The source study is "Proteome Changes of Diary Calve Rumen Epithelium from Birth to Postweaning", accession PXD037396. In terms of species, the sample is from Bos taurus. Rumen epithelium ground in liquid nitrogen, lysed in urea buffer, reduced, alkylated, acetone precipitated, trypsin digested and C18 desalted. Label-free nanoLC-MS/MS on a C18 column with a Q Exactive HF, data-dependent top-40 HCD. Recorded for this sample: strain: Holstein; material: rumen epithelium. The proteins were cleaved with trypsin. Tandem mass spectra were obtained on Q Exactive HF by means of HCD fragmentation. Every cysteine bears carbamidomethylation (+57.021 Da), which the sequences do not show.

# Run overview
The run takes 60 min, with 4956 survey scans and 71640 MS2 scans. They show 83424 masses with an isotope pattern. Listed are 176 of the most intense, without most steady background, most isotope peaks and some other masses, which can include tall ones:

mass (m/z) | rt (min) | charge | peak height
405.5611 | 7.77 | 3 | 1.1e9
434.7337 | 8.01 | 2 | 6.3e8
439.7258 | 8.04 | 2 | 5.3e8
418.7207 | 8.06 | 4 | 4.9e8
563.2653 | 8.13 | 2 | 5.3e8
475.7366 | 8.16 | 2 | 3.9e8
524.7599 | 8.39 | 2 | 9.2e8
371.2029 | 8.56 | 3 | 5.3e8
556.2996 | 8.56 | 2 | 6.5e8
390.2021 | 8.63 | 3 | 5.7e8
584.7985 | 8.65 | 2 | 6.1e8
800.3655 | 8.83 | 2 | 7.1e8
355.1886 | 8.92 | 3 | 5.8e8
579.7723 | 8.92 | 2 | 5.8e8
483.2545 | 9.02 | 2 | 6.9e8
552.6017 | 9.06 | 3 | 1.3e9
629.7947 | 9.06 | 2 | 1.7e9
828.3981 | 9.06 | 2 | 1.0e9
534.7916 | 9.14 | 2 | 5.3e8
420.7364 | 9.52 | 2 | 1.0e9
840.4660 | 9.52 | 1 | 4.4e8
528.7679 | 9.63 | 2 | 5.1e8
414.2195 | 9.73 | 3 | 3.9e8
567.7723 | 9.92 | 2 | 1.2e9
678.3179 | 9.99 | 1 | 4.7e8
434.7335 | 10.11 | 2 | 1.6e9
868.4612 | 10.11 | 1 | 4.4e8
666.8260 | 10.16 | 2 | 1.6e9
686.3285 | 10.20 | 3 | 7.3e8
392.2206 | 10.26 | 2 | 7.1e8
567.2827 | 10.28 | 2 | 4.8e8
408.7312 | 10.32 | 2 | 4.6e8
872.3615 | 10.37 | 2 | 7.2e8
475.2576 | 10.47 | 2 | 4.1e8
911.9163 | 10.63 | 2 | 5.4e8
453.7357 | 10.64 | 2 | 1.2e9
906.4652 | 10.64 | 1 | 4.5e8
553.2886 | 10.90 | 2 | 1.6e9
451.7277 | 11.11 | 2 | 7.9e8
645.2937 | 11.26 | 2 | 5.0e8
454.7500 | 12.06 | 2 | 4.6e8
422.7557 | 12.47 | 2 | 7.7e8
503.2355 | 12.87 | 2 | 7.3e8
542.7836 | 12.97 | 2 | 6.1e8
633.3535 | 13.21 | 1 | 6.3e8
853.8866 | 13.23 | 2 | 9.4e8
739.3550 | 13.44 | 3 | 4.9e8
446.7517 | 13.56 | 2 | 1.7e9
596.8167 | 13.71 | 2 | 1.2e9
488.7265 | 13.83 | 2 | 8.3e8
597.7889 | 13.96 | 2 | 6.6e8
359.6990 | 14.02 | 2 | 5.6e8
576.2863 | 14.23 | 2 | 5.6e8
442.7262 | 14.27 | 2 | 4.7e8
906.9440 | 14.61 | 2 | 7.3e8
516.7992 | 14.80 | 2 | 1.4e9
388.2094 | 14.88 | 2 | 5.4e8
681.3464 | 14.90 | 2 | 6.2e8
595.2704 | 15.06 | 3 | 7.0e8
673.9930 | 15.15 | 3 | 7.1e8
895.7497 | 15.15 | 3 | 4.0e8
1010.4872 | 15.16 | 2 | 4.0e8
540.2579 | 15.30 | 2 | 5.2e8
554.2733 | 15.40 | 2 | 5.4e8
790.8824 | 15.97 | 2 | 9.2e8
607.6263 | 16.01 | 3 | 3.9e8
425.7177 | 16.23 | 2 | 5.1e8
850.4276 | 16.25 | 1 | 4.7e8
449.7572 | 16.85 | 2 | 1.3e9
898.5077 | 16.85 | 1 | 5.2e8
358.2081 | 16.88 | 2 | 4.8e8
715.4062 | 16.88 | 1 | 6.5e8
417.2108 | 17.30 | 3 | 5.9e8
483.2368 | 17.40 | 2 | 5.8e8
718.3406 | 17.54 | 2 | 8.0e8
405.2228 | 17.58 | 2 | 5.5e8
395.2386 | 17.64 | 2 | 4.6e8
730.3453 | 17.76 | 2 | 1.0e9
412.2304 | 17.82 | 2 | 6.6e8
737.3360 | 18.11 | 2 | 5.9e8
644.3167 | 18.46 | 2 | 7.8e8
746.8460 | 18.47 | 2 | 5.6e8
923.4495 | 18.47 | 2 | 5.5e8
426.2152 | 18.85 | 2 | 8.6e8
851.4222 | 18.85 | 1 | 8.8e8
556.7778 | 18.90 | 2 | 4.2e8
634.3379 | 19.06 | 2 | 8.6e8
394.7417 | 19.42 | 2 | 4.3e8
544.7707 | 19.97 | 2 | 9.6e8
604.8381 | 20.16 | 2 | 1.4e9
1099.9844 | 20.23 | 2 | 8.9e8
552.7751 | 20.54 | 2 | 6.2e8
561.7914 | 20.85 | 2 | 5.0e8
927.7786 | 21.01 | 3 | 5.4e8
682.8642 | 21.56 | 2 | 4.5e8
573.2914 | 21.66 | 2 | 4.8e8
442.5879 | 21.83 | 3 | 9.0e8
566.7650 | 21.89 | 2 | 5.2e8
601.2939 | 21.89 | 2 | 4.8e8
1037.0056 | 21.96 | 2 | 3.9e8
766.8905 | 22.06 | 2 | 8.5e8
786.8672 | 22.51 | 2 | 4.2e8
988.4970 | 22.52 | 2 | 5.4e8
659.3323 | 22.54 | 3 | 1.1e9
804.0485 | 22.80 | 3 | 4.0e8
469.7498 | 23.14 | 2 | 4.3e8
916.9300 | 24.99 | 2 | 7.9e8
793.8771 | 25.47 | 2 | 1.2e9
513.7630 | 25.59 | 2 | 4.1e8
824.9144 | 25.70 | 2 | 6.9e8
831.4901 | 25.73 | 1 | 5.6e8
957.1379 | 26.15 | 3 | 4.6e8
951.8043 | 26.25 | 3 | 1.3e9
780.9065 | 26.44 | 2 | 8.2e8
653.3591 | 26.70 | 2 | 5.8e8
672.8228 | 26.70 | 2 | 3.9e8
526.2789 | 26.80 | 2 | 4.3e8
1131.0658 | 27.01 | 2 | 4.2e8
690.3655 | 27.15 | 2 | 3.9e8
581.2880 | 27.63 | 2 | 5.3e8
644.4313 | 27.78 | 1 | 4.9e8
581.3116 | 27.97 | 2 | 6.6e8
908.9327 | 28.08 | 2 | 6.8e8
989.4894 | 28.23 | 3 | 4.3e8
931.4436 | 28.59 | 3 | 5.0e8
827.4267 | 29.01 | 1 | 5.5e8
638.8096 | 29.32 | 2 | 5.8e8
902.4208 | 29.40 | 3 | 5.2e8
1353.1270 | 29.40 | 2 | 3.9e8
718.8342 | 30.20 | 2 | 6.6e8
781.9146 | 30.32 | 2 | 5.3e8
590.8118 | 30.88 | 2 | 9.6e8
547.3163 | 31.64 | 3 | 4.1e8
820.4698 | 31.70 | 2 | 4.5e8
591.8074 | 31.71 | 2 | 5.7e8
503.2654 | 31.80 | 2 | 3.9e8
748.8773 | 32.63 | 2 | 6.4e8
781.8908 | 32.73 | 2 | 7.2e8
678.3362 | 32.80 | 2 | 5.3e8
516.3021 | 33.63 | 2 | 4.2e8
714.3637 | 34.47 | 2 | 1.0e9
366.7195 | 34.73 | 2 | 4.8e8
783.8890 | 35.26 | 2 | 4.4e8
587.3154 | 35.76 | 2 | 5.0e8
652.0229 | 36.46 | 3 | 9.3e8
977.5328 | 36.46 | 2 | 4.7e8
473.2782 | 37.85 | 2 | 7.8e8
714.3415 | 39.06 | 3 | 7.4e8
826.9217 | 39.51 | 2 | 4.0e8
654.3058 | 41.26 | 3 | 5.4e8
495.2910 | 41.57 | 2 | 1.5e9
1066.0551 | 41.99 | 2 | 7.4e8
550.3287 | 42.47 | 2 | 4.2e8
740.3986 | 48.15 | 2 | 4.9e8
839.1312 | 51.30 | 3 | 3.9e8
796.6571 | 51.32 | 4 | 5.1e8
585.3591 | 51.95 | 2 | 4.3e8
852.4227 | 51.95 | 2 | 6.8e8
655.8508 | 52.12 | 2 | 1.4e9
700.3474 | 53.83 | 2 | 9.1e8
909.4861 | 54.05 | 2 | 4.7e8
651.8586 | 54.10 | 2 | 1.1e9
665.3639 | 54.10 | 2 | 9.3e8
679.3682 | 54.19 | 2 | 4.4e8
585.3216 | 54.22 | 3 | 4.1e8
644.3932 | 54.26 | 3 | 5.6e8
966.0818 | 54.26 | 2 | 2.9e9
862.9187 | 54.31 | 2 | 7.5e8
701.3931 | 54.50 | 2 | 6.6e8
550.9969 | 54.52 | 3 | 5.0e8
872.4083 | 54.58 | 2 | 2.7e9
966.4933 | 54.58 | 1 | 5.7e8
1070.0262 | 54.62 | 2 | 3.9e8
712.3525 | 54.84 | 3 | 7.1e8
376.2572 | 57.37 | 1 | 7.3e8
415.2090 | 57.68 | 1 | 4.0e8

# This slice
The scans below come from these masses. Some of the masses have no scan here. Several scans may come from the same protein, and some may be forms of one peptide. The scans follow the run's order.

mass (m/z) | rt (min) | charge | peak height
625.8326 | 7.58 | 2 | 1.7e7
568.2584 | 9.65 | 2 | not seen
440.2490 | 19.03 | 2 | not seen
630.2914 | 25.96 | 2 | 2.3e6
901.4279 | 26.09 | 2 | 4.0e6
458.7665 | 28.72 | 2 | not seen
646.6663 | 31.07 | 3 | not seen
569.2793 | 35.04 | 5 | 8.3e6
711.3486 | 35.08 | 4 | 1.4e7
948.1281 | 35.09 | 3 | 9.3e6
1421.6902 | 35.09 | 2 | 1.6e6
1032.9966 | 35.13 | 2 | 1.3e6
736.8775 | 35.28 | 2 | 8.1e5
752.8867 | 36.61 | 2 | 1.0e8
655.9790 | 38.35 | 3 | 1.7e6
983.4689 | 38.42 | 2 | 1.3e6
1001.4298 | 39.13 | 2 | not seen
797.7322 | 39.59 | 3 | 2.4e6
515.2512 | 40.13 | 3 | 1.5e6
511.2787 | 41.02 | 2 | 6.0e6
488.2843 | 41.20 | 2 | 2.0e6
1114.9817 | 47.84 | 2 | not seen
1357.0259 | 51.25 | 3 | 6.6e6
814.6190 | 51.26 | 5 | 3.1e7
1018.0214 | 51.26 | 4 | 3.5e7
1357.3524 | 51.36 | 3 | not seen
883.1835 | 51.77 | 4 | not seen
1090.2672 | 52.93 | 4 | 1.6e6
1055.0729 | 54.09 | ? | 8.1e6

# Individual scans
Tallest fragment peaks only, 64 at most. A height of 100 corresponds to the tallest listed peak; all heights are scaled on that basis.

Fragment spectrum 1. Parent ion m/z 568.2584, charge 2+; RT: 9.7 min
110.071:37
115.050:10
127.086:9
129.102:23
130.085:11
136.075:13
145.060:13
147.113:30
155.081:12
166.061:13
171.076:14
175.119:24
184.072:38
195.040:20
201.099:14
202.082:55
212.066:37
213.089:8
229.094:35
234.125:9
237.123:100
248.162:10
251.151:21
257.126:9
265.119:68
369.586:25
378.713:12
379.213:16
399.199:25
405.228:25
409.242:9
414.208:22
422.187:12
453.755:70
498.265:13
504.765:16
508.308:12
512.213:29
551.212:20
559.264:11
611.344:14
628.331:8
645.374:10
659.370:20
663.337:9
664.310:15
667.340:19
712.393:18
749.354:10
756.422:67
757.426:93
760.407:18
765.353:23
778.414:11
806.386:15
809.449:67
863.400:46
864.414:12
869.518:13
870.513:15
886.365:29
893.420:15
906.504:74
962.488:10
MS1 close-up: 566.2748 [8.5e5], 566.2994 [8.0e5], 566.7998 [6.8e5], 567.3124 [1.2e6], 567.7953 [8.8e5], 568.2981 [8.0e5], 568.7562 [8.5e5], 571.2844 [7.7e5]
Fragment assignments:
129.102  y1-H2O
130.085  y1-NH3
145.060  b2
147.113  y1
184.072  b3-H2O
202.082  b3
559.264  prec-H2O^2
749.354  y6
806.386  y7
863.400  y8
Rank 1: SGGAGGSNTNWK
Reliability: 90%
Runners-up: none

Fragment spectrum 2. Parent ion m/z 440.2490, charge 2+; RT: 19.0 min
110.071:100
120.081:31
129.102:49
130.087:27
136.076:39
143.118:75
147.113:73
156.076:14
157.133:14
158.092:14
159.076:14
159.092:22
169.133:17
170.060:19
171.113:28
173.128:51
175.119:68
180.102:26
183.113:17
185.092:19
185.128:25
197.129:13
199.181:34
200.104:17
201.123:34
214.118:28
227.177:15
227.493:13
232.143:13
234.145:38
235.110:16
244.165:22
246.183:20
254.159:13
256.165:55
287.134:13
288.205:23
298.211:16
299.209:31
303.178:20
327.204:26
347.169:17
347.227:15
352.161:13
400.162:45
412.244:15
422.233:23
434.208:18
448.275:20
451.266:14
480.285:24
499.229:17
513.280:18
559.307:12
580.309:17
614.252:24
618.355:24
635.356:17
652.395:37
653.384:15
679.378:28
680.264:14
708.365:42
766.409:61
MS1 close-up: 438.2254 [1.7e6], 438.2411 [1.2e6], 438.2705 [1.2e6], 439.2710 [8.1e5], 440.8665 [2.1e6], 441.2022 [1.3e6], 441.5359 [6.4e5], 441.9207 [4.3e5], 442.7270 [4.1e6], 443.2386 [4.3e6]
Fragment assignments:
120.081  imm. F
129.102  y1-H2O
130.087  y1-NH3
147.113  y1
173.128  a2
183.113  b2-H2O
201.123  b2
234.145  y2
244.165  a3
287.134  internal SAQ
347.169  internal AQF
480.285  y4
679.378  y6
766.409  y7
Rank 1: LSAQFVSK
Reliability: 99%
Runners-up: none

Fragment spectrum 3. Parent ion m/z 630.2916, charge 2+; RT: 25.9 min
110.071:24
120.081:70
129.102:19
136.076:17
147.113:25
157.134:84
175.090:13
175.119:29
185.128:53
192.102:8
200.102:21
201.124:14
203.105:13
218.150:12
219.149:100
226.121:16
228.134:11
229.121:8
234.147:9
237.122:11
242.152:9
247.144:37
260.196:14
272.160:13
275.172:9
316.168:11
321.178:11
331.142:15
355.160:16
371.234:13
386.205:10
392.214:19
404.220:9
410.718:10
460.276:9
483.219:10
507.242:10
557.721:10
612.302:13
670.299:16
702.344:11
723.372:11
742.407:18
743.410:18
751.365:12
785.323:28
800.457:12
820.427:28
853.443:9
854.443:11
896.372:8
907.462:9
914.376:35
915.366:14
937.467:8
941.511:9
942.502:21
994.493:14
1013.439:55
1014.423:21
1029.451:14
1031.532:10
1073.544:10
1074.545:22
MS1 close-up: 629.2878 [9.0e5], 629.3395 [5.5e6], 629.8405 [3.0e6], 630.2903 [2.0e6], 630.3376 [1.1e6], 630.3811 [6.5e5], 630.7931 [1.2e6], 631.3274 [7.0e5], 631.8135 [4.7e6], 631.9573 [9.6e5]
Fragment assignments:
120.081  imm. F
129.102  y1-H2O
136.076  imm. Y
147.113  y1
219.149  a2
234.147  y2
247.144  b2
321.178  y3
392.214  y4
507.242  y5
670.299  y6
785.323  y7
896.372  y8-H2O
914.376  y8
1013.439  y9
Rank 1: FVVEDYDASSK
Reliability: 99%
Runners-up: none

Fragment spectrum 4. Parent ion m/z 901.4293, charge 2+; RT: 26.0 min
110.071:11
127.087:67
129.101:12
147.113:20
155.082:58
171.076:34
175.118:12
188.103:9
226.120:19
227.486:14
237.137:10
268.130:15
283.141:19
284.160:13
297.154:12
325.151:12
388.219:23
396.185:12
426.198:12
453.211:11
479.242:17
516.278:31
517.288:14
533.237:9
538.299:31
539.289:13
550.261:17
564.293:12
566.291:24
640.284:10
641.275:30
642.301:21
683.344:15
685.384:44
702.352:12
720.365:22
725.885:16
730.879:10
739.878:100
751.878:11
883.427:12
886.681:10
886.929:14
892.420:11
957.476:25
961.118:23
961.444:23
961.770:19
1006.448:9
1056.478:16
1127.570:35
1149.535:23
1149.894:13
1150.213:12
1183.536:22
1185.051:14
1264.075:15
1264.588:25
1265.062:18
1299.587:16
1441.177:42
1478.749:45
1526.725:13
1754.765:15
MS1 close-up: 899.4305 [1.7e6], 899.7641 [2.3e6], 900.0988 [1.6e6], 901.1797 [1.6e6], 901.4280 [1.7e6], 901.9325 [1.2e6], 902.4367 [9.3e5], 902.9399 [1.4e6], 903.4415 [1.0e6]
Fragment assignments: no ion series assigned
Rank 1: no confident match

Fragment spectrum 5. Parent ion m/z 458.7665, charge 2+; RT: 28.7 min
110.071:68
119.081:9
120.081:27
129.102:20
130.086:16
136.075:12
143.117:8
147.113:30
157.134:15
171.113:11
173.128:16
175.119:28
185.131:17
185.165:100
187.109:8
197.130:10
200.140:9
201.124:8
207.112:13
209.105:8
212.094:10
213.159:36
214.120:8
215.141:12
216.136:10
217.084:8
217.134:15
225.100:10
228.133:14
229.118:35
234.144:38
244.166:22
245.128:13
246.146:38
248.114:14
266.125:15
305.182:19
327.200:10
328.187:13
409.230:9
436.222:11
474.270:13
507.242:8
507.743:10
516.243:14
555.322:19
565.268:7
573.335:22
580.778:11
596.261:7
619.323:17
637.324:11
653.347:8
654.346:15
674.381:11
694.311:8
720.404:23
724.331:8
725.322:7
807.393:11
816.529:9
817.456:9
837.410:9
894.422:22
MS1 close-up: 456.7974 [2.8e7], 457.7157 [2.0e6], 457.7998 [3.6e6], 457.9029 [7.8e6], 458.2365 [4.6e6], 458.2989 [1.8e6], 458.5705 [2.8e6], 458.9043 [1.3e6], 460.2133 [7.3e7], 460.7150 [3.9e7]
Fragment assignments:
120.081  imm. F
175.119  y1
197.130  b2
409.230  y7^2
474.270  y4
555.322  y5-H2O
573.335  y5
720.404  y6
817.456  y7
Rank 1: VPFVVAER
Reliability: 90%
Runners-up: none

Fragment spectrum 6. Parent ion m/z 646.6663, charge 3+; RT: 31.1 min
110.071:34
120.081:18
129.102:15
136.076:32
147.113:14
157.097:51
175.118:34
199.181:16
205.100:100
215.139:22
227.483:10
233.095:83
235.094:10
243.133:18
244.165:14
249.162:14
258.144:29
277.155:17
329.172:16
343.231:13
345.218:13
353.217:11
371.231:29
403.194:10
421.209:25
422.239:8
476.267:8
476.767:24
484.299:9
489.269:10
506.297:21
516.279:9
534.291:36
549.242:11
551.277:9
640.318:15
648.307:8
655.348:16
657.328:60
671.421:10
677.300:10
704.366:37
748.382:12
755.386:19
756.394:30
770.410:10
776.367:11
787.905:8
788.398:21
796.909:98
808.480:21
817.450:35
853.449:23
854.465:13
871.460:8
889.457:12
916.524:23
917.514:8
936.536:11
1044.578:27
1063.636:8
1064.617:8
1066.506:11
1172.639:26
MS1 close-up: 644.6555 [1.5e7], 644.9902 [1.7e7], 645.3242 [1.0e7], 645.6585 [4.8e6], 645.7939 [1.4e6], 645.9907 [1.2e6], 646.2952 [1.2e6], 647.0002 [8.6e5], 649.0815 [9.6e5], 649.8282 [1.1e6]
Fragment assignments:
110.071  imm. H
175.118  y1
205.100  a2
233.095  b2
549.242  internal PGEHQ
655.348  y11^2
677.300  internal PGEHQQ
704.366  y6
748.382  y13^2
787.905  y14-H2O^2
788.398  y14-NH3^2
796.909  y14^2
817.450  y7
853.449  y15^2
916.524  y8
1044.578  y9
1172.639  y10
Rank 1: TMLPGEHQQVLSNLQSR
Reliability: 99%
Runners-up: none

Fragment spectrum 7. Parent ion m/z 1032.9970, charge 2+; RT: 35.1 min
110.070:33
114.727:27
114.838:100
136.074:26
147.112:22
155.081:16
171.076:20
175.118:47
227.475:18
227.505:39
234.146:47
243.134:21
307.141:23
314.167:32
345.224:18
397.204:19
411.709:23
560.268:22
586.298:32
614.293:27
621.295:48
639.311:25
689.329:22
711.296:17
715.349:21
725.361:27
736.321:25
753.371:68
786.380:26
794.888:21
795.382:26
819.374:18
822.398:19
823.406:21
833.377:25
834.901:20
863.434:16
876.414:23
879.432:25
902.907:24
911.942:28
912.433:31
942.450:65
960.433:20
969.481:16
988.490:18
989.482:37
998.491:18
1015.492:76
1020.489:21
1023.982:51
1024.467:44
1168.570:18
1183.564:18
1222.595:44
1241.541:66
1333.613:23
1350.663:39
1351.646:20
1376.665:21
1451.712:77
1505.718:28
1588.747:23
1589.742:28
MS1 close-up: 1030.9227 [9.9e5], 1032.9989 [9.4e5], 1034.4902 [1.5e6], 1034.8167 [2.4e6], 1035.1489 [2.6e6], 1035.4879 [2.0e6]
Fragment assignments:
110.070  imm. H
136.074  imm. Y
147.112  y1
234.146  y2
243.134  b2
314.167  b3
397.204  y3
560.268  y4
586.298  a5
614.293  b5
711.296  y5
715.349  b6
753.371  b13^2
786.380  y13-NH3^2
794.888  y13^2
795.382  y13^2 M+1
834.901  b14^2
876.414  y14^2
911.942  y15^2
1020.489  y8
1023.982  prec-H2O^2
1024.467  prec-NH3^2
1222.595  y10
1333.613  y11-NH3
1350.663  y11
1451.712  y12
1505.718  b13
1588.747  y13
1589.742  y13 M+1
Rank 1: LEAYHTQTTPLVEYYSK plus a sodium ion in place of a proton (+21.982 Da), site not determined
Reliability: 90%
Runners-up: none

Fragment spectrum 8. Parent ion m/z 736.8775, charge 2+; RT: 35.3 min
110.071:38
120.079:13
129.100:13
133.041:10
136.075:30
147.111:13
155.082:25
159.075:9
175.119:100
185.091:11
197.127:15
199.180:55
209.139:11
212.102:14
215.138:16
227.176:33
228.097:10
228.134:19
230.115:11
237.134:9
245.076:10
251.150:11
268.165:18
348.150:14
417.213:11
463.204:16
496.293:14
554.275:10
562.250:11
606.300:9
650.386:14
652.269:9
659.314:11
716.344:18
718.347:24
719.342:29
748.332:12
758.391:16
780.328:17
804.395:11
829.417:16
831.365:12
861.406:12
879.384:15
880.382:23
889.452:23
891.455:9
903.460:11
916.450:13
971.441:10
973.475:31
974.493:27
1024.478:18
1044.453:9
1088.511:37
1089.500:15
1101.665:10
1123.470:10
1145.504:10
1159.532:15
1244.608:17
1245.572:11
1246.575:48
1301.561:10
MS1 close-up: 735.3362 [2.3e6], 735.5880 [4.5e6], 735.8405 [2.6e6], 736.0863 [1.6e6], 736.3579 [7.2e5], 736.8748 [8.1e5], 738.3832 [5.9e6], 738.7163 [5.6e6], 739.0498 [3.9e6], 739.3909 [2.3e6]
Fragment assignments:
110.071  imm. H
120.079  imm. F
175.119  y1
199.180  a2
227.176  b2
496.293  y4
758.391  y6
829.417  y7
916.450  y8
973.475  y9
1088.511  y10
1159.532  y11
1246.575  y12
Rank 1: LLSADGSAFDLAHR
Reliability: 99%
Runners-up: none

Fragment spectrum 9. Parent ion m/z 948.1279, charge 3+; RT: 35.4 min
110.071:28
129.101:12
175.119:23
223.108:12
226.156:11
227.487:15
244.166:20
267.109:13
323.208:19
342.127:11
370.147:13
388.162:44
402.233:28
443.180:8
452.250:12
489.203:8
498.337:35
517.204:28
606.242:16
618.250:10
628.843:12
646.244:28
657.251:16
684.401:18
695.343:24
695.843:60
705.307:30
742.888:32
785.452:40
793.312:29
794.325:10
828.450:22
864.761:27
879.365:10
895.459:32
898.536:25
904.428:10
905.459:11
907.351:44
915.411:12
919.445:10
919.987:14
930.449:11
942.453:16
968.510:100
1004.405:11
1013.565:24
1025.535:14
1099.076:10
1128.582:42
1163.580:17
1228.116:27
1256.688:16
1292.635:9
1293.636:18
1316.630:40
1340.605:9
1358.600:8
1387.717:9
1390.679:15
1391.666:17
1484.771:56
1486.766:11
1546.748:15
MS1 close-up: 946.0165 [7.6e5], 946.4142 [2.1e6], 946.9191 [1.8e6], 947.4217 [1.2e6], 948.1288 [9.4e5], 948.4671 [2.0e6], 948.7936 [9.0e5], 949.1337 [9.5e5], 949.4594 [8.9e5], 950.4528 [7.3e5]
Fragment assignments:
110.071  imm. H
175.119  y1
223.108  a2
226.156  internal PK
267.109  internal HE
323.208  internal PPK
370.147  b3-H2O
388.162  b3
452.250  internal PPKE
498.337  y4
517.204  b4
618.250  a5
628.843  y11^2
646.244  b5
684.401  y6
742.888  y13^2
785.452  y7
793.312  b6
864.761  y22^3
879.365  a7
898.536  y8
907.351  b7
915.411  b15^2
919.987  y16^2
942.453  prec-NH3^3
968.510  y17^2
1004.405  b8
1013.565  y9
1025.535  y18^2
1099.076  y19^2
1128.582  y10
1163.580  y20^2
1228.116  y21^2
1256.688  y11
1340.605  b11-H2O
1358.600  b11
1387.717  y12
1484.771  y13
Rank 1: SYHEEFNPPKEPMKDDITGEPLIR
Reliability: 99%
Runners-up: none

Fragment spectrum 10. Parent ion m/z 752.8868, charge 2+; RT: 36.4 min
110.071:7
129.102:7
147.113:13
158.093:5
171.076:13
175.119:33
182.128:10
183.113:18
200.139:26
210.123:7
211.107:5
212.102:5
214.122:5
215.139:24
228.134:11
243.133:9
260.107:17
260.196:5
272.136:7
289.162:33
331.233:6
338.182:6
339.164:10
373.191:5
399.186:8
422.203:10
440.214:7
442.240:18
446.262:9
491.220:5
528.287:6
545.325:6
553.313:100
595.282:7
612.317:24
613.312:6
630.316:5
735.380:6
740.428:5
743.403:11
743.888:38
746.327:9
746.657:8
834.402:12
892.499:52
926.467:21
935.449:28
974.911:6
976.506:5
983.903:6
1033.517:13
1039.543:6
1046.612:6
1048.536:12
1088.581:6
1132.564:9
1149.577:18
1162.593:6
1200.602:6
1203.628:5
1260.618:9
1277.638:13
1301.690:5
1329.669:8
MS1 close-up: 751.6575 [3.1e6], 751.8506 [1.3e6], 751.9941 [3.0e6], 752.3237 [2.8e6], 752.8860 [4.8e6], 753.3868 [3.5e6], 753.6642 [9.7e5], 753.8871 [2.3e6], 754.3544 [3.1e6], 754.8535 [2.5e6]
Fragment assignments:
129.102  y1-H2O
147.113  y1
200.139  a2
210.123  b2-H2O
211.107  b2-NH3
228.134  b2
260.196  y2
331.233  y3
338.182  b3-H2O
339.164  b3-NH3
440.214  b4-NH3
446.262  y4
545.325  y5
630.316  y11-H2O^2
743.888  prec-H2O^2
834.402  y7
935.449  y8
1048.536  y9
1149.577  y10
1260.618  y11-NH3
1277.638  y11
Rank 1: QVQTLTCEVDALK
Reliability: 99%
Runners-up: none

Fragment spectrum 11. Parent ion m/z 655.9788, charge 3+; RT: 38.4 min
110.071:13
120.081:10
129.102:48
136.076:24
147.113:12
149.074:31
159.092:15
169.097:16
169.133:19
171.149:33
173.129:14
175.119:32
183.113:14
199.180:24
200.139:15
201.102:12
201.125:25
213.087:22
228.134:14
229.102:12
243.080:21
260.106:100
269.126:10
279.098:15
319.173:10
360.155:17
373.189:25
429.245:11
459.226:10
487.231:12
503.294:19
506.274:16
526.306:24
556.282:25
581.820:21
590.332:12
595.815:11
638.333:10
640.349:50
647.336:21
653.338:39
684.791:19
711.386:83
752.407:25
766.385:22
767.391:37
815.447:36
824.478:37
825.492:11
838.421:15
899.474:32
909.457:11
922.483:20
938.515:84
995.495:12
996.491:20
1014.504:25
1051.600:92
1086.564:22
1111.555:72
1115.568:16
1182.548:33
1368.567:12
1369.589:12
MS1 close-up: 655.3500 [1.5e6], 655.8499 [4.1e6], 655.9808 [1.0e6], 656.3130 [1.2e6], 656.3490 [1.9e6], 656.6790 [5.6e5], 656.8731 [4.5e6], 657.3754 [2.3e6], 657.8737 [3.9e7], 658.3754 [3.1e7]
Fragment assignments:
120.081  imm. F
159.092  imm. W
171.149  a2
175.119  y1
319.173  y3
684.791  y12^2
1368.567  y12
Rank 1: VVNATLWGDDADKFDGSR
Reliability: 60%
Runners-up: none
Another precursor seems to contribute: KAPDFVFYAPR, 2+, precursor 655.85. Ions: b2 200.139, y4 506.274, y5 653.338, y6 752.407, y7 899.474, y8 1014.504, y9 1111.555

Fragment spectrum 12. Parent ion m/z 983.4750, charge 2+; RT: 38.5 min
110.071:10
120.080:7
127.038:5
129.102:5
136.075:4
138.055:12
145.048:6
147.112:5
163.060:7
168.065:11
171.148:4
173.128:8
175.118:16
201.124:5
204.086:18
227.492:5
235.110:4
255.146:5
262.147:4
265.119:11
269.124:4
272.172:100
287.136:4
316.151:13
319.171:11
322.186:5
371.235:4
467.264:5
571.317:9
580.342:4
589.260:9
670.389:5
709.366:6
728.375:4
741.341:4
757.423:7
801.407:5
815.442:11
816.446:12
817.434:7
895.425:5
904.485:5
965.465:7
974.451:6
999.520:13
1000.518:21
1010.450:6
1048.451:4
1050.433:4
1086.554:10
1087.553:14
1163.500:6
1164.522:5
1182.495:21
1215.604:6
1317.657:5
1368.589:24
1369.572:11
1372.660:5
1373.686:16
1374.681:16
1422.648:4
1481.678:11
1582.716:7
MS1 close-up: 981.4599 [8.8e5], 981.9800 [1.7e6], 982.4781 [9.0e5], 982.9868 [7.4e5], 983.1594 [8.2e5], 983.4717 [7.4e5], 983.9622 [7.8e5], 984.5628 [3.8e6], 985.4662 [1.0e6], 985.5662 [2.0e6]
Fragment assignments:
120.080  imm. F
171.148  a2
175.118  y1
262.147  y2
269.124  internal NAT-H2O
287.136  internal NAT
319.171  y3
467.264  b5-H2O
580.342  b6-H2O
709.366  y6
741.341  y13^2
895.425  y8
974.451  prec-H2O^2
1010.450  y9
1182.495  y11
1368.589  y12
1481.678  y13
1582.716  y14
Rank 1: VVNATLWGDDADKFDGSR
Reliability: 90%
Runners-up: none

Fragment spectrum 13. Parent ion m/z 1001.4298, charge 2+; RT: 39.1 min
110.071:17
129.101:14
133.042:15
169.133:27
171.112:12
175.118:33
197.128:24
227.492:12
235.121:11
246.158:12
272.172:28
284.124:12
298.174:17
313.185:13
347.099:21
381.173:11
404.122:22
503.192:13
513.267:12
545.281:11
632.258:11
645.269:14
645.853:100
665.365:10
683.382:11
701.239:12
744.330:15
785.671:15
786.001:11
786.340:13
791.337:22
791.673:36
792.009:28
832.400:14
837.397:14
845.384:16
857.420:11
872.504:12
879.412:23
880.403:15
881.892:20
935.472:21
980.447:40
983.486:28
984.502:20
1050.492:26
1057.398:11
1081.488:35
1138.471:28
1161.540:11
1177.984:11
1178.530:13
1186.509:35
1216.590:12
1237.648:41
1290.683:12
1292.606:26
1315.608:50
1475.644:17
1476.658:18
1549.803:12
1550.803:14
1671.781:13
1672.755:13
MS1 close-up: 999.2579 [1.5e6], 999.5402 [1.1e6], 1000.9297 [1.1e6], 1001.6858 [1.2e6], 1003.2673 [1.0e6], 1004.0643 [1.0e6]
Fragment assignments: no ion series assigned
Rank 1: none found

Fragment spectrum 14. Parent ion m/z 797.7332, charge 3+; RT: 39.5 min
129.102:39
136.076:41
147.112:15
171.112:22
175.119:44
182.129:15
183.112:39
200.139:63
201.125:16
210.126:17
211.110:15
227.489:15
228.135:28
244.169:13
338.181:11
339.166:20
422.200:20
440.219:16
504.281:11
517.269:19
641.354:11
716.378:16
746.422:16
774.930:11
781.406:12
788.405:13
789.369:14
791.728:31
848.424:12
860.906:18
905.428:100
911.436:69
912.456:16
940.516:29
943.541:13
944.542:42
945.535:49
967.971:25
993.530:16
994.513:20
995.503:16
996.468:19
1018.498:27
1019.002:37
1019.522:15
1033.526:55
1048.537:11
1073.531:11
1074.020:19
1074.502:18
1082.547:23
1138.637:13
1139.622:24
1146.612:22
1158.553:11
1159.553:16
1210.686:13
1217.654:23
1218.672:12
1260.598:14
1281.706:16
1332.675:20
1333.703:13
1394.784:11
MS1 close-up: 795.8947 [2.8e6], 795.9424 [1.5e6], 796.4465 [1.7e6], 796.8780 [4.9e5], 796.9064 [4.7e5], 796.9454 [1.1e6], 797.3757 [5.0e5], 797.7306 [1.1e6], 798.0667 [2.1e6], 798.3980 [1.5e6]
Relative to scan 10, this peptide measures about 886.42 Da heavier. Recurring here: scan 10's b2. Moved by the same mass: scan 10's y1 to 1033.526 (y9 here), y2 to 1146.612 (y10 here), y3 to 1217.654 (y11 here), y4 to 1332.675 (y12 here).
Fragment assignments:
175.119  y1
183.112  internal SL-H2O
200.139  a2
201.125  internal SL
210.126  b2-H2O
211.110  b2-NH3
228.135  b2
338.181  b3-H2O
339.166  b3-NH3
440.219  b4-NH3
504.281  y4
517.269  y9^2
716.378  y13^2
791.728  prec-H2O^3
848.424  y7
860.906  y15^2
905.428  y8
911.436  y16^2
967.971  y17^2
1018.498  y18^2
1019.002  y18^2 M+1
1033.526  y9
1073.531  y19-H2O^2
1074.020  y19-NH3^2
1082.547  y19^2
1146.612  y10
1217.654  y11
1332.675  y12
Rank 1: QVQTLTCEVDALKGTNESLER
Reliability: 99%
Runners-up: none

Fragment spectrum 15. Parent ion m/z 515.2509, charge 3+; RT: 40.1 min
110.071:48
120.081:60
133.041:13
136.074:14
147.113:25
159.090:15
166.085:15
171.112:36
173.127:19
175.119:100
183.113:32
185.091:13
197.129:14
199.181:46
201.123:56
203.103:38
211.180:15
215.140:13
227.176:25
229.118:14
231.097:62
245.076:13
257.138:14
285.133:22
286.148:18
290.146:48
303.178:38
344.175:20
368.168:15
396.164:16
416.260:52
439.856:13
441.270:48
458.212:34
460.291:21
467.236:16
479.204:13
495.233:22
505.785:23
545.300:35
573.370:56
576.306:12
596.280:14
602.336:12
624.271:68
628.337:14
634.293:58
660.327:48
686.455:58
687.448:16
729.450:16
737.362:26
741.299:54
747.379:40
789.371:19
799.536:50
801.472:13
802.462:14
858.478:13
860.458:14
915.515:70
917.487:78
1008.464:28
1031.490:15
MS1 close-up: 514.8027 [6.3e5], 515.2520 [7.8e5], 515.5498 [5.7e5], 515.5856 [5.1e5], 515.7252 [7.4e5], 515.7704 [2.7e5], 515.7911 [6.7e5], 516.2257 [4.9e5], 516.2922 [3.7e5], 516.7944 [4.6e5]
Fragment assignments:
110.071  imm. H
120.081  imm. F
175.119  y1
201.123  a2
229.118  b2
286.148  y2-NH3
303.178  y2
416.260  y3
495.233  b4-H2O
545.300  y4
624.271  b5-H2O
660.327  y5
737.362  b6-H2O
789.371  y6
1031.490  y8
Rank 1: EVFHELEDELQR
Reliability: 99%
Runners-up: none

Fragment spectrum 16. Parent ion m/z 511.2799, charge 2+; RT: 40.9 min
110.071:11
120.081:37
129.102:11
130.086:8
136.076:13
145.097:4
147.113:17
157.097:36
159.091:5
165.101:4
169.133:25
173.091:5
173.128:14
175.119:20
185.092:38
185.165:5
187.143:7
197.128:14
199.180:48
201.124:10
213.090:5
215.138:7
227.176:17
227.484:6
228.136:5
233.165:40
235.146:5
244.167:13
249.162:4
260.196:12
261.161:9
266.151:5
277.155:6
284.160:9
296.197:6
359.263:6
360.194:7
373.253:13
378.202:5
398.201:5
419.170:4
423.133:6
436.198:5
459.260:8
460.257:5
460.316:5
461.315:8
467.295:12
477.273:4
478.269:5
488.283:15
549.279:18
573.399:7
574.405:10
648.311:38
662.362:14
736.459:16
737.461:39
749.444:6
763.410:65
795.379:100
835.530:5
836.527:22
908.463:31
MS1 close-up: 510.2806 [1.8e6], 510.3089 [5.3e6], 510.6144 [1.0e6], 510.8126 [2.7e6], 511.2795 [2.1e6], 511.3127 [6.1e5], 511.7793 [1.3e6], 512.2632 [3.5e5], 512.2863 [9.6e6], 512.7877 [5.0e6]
Fragment assignments:
120.081  imm. F
175.119  y1
199.180  a2
227.176  b2
373.253  y3
423.133  internal FCD
488.283  y4
648.311  y5
795.379  y6
908.463  y7
Rank 1: ILFCDVVR
Reliability: 99%
Runners-up: none

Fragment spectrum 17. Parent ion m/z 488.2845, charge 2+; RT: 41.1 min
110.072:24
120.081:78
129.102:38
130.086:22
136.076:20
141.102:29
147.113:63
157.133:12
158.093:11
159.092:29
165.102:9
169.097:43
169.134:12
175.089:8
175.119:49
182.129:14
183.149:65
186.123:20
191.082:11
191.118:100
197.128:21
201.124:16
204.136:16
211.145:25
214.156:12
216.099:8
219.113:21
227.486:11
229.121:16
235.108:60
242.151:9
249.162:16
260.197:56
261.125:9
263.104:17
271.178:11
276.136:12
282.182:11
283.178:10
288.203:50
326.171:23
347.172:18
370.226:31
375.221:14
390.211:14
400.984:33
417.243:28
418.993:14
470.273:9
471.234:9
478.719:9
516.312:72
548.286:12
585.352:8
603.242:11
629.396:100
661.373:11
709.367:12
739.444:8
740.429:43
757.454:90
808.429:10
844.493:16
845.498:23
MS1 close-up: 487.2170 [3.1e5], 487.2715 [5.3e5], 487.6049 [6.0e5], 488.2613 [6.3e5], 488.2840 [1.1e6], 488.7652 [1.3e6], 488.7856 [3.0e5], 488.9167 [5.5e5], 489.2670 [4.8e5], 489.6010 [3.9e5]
Fragment assignments:
120.081  imm. F
158.093  y1-NH3
175.119  y1
191.118  a2
214.156  internal QI-CO
219.113  b2
242.151  internal QI
271.178  y2-NH3
276.136  internal FQ
288.203  y2
347.172  b3
370.226  y6-H2O^2
417.243  y3
516.312  y4
629.396  y5
739.444  y6-H2O
740.429  y6-NH3
757.454  y6
Rank 1: AFQIVELR
Reliability: 99%
Runners-up: none

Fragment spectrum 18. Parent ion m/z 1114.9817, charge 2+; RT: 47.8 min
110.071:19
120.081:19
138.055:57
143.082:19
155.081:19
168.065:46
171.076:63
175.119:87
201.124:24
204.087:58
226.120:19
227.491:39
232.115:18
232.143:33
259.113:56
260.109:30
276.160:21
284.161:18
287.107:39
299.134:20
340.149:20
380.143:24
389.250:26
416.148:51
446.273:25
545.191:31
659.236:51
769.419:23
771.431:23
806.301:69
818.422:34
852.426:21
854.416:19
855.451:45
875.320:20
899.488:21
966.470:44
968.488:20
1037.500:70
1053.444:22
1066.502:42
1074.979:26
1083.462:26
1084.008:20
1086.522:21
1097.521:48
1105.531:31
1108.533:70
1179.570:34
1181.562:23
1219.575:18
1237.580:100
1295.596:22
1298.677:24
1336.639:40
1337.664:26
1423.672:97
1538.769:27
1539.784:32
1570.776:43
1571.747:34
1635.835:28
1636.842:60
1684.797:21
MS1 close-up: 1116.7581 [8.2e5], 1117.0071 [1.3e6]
Fragment assignments:
120.081  imm. F
143.082  internal AA
175.119  y1
232.143  y2
259.113  a2
287.107  b2
416.148  b3
446.273  y4
545.191  b4
659.236  b5
806.301  b6
852.426  y7
875.320  b7-H2O
966.470  y8
1037.500  y9
1108.533  y10
1219.575  y11-H2O
1237.580  y11
1336.639  y12
1423.672  y13
1684.797  y15
Rank 1: (+26)-EMEENFSVEAANYQDTIGR
Reliability: 90%
Runners-up: none

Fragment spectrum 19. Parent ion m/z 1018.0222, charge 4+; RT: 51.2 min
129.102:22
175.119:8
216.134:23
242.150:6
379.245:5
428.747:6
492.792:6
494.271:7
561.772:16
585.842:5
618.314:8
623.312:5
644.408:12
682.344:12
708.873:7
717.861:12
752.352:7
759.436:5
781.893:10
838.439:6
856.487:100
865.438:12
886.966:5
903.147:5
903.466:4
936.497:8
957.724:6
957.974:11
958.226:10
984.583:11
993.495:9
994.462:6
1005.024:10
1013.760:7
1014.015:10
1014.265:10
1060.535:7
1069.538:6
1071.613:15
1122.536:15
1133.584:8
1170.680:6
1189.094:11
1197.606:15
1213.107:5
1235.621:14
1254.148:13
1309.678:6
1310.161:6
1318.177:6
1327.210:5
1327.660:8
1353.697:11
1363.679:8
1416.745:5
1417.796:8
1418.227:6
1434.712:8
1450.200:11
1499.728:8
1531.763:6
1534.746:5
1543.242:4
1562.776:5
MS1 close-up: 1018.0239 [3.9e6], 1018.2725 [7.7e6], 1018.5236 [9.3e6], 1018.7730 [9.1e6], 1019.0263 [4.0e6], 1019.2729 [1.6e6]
Fragment assignments:
175.119  y1
216.134  internal SK
242.150  internal IQ
379.245  b3
428.747  y8^2
492.792  y9^2
494.271  b4
561.772  b9^2
585.842  y11^2
618.314  b10^2
623.312  b5
644.408  y6
682.344  b11^2
708.873  y13^2
717.861  b12^2
752.352  b6
759.436  y7
781.893  b13^2
838.439  b14^2
856.487  y8
865.438  b7
886.966  y16^2
936.497  y17^2
957.724  y33^4
957.974  b16-H2O^2
984.583  y9
993.495  b8
1005.024  y18^2
1013.760  prec-NH3^4
1014.015  prec-NH3^4 M+1
1014.265  prec-NH3^4 M+2
1060.535  y19-NH3^2
1071.613  y10
1122.536  b9
1133.584  y20^2
1170.680  y11
1189.094  y21-NH3^2
1197.606  y21^2
1213.107  b20^2
1235.621  b10
1254.148  y22^2
1318.177  y23^2
1353.697  y24^2
1363.679  b11
1416.745  y13
1434.712  b12
1450.200  b24^2
1499.728  b25^2
1531.763  y14
1534.746  b26-NH3^2
1543.242  b26^2
1562.776  b13
Rank 1: KLHDEEIQELQAQIQEQHVQIDMDVSKPDLTAALR
Reliability: 99%
Runners-up: none

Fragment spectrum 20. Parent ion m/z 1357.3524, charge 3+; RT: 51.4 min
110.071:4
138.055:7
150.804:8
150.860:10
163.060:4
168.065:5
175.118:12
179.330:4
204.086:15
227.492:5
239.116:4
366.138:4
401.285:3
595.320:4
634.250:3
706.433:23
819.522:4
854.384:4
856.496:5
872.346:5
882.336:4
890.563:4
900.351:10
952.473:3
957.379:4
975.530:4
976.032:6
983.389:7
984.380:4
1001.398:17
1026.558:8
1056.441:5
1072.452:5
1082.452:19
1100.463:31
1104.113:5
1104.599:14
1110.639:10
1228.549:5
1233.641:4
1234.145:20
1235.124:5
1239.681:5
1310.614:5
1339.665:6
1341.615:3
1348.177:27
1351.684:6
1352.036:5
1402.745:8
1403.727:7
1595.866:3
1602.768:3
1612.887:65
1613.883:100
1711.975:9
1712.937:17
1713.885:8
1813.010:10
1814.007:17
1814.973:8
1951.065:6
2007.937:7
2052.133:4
Fragment assignments:
110.071  imm. H
175.118  y1
856.496  y8
Rank 1: KLHDEEIQELQAQIQEQHVQIDMDVSKPDLTAALR picked at isotope +1
Reliability: 10%
Runners-up: KLHDEEIQELQAQ(deam)IQEQHVQIDMDVSKPDLTAALR - 5%; KLHDEEIQELQAQIQEQHVQ(deam)IDMDVSKPDLTAALR - 5%; KLHDEEIQ(deam)ELQAQIQEQHVQIDMDVSKPDLTAALR - 5%

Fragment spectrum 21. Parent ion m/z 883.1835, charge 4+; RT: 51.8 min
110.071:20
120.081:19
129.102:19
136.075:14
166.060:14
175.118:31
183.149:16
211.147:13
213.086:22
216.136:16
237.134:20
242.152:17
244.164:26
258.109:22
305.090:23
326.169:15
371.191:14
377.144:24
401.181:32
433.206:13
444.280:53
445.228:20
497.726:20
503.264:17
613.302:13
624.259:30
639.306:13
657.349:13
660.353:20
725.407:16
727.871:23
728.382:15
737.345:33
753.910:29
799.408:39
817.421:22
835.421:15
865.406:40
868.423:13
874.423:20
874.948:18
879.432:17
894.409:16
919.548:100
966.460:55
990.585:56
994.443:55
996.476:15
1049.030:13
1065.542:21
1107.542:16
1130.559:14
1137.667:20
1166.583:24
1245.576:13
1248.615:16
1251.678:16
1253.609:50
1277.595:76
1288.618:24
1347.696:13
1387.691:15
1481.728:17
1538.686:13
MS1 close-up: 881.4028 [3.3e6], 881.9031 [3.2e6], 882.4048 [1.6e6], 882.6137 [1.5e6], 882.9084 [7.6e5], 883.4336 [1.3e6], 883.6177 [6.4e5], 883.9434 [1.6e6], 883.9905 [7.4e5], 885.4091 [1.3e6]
Fragment assignments:
110.071  imm. H
326.169  internal PDL
371.191  internal EIQ
433.206  b7^2
445.228  y4
497.726  b8^2
624.259  b5
660.353  y6
737.345  b6
799.408  y14^2
865.406  b7
894.409  b15-NH3^2
994.443  b8
1107.542  b9
1288.618  b11-H2O
Rank 1: LHDEEIQELQAQIQEQHVQIDMDVSKPDLT
Reliability: 90%
Runners-up: none

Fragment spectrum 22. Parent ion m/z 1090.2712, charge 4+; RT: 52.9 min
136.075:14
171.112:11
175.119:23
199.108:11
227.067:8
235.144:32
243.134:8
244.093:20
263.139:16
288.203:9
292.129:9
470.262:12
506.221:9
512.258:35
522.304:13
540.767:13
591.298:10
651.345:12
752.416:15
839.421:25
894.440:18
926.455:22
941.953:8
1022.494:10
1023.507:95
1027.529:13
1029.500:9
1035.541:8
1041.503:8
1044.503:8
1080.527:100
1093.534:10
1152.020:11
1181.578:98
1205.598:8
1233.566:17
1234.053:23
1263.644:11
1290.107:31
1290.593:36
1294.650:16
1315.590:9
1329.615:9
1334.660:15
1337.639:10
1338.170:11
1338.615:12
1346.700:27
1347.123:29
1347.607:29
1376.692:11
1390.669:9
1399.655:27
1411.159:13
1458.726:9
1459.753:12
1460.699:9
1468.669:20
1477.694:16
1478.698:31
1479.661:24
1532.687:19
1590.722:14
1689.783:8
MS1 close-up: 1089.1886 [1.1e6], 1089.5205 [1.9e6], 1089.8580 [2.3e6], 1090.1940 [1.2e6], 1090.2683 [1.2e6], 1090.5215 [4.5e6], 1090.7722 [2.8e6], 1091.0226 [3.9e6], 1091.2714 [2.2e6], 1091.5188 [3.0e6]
Fragment assignments:
136.075  imm. Y
175.119  y1
235.144  a2
243.134  internal LE
244.093  internal QD
263.139  b2
288.203  y2
292.129  internal YQ
506.221  b4
512.258  y9^2
522.304  y4
540.767  y10^2
591.298  y11^2
651.345  y5
839.421  y7
926.455  y8
1023.507  y9
1080.527  y10
1152.020  b20^2
1181.578  y11
1233.566  b21^2
1290.107  b22^2
1294.650  y12
1337.639  b23-H2O^2
1411.159  b24^2
1468.669  b25^2
1532.687  b26^2
1590.722  b13
1689.783  b14
Rank 1: VYQDMDQPLSHYLVSSSHNTYLLEDQLTGPSSTEAYIR
Reliability: 99%
Runners-up: none

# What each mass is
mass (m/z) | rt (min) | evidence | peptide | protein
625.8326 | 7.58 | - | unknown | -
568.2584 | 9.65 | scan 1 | SGGAGGSNTNWK | RPA1
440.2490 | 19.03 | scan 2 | LSAQFVSK | SUN1
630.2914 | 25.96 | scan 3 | FVVEDYDASSK | PLCD1
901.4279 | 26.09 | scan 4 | unknown | -
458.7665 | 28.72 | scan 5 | VPFVVAER | STAT6
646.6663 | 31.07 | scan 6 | TMLPGEHQQVLSNLQSR | DST
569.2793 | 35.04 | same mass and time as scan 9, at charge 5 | SYHEEFNPPKEPMKDDITGEPLIR | AK2
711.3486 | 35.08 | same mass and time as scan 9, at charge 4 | SYHEEFNPPKEPMKDDITGEPLIR | AK2
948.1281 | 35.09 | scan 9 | SYHEEFNPPKEPMKDDITGEPLIR | AK2
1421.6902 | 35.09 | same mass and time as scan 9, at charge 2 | SYHEEFNPPKEPMKDDITGEPLIR | AK2
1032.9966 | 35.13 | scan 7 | LEAYHTQTTPLVEYYSK plus a sodium ion in place of a proton (+21.982 Da), site not determined | AK2
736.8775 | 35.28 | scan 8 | LLSADGSAFDLAHR | PLCD1
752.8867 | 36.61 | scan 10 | QVQTLTCEVDALK | VIM
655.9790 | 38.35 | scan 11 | VVNATLWGDDADKFDGSR (uncertain) | RPA1, if the peptide is right
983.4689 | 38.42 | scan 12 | VVNATLWGDDADKFDGSR | RPA1
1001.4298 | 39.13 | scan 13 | unknown | -
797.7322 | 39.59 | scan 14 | QVQTLTCEVDALKGTNESLER | VIM
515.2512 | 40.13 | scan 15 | EVFHELEDELQR | DST
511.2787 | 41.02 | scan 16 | ILFCDVVR | PLCD1
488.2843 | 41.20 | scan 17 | AFQIVELR | SUN1
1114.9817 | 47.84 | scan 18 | (+26)-EMEENFSVEAANYQDTIGR | VIM
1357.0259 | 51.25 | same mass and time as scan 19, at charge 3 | KLHDEEIQELQAQIQEQHVQIDMDVSKPDLTAALR | VIM
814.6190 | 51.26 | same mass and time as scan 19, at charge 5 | KLHDEEIQELQAQIQEQHVQIDMDVSKPDLTAALR | VIM
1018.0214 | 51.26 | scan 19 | KLHDEEIQELQAQIQEQHVQIDMDVSKPDLTAALR | VIM
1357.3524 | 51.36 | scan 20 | KLHDEEIQELQAQIQEQHVQIDMDVSKPDLTAALR picked at isotope +1 (only a guess) | VIM, if the peptide is right
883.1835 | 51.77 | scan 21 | LHDEEIQELQAQIQEQHVQIDMDVSKPDLT | VIM
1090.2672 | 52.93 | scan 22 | VYQDMDQPLSHYLVSSSHNTYLLEDQLTGPSSTEAYIR | PLCD1
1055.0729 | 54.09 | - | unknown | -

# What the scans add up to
- Scans 1 and 12: 2 peptides of Replication protein A subunit (RPA1, Q0VCV0). These scans cover residues 355-372 and 432-443 of its 616 residues. Scan 11 may belong here too.
- Scans 2 and 17: 2 peptides of Sad1 and UNC84 domain containing 1 (SUN1, A0AAA9U142). These scans cover residues 639-646 and 855-862 of its 886 residues.
- Scans 3, 8, 16 and 22: 4 peptides of 1-phosphatidylinositol 4,5-bisphosphate phosphodiesterase delta-1 (PLCD1, P10895). These scans cover residues 279-292, 294-331, 364-371 and 702-712 of its 756 residues.
- Scans 6 and 15: 2 peptides of Dystonin (DST, A0AAA9SX66). These scans cover residues 673-689 and 901-912 of its 7267 residues.
- Scans 7 and 9: 2 peptides of Adenylate kinase 2, mitochondrial (AK2, P08166). These scans cover residues 153-176 and 189-205 of its 241 residues.
- Scans 10, 14, 18, 19 and 21: 5 peptides of Vimentin (VIM, P48616). These scans cover residues 236-270, 322-342 and 346-364 of its 466 residues. Scan 20 may belong here too.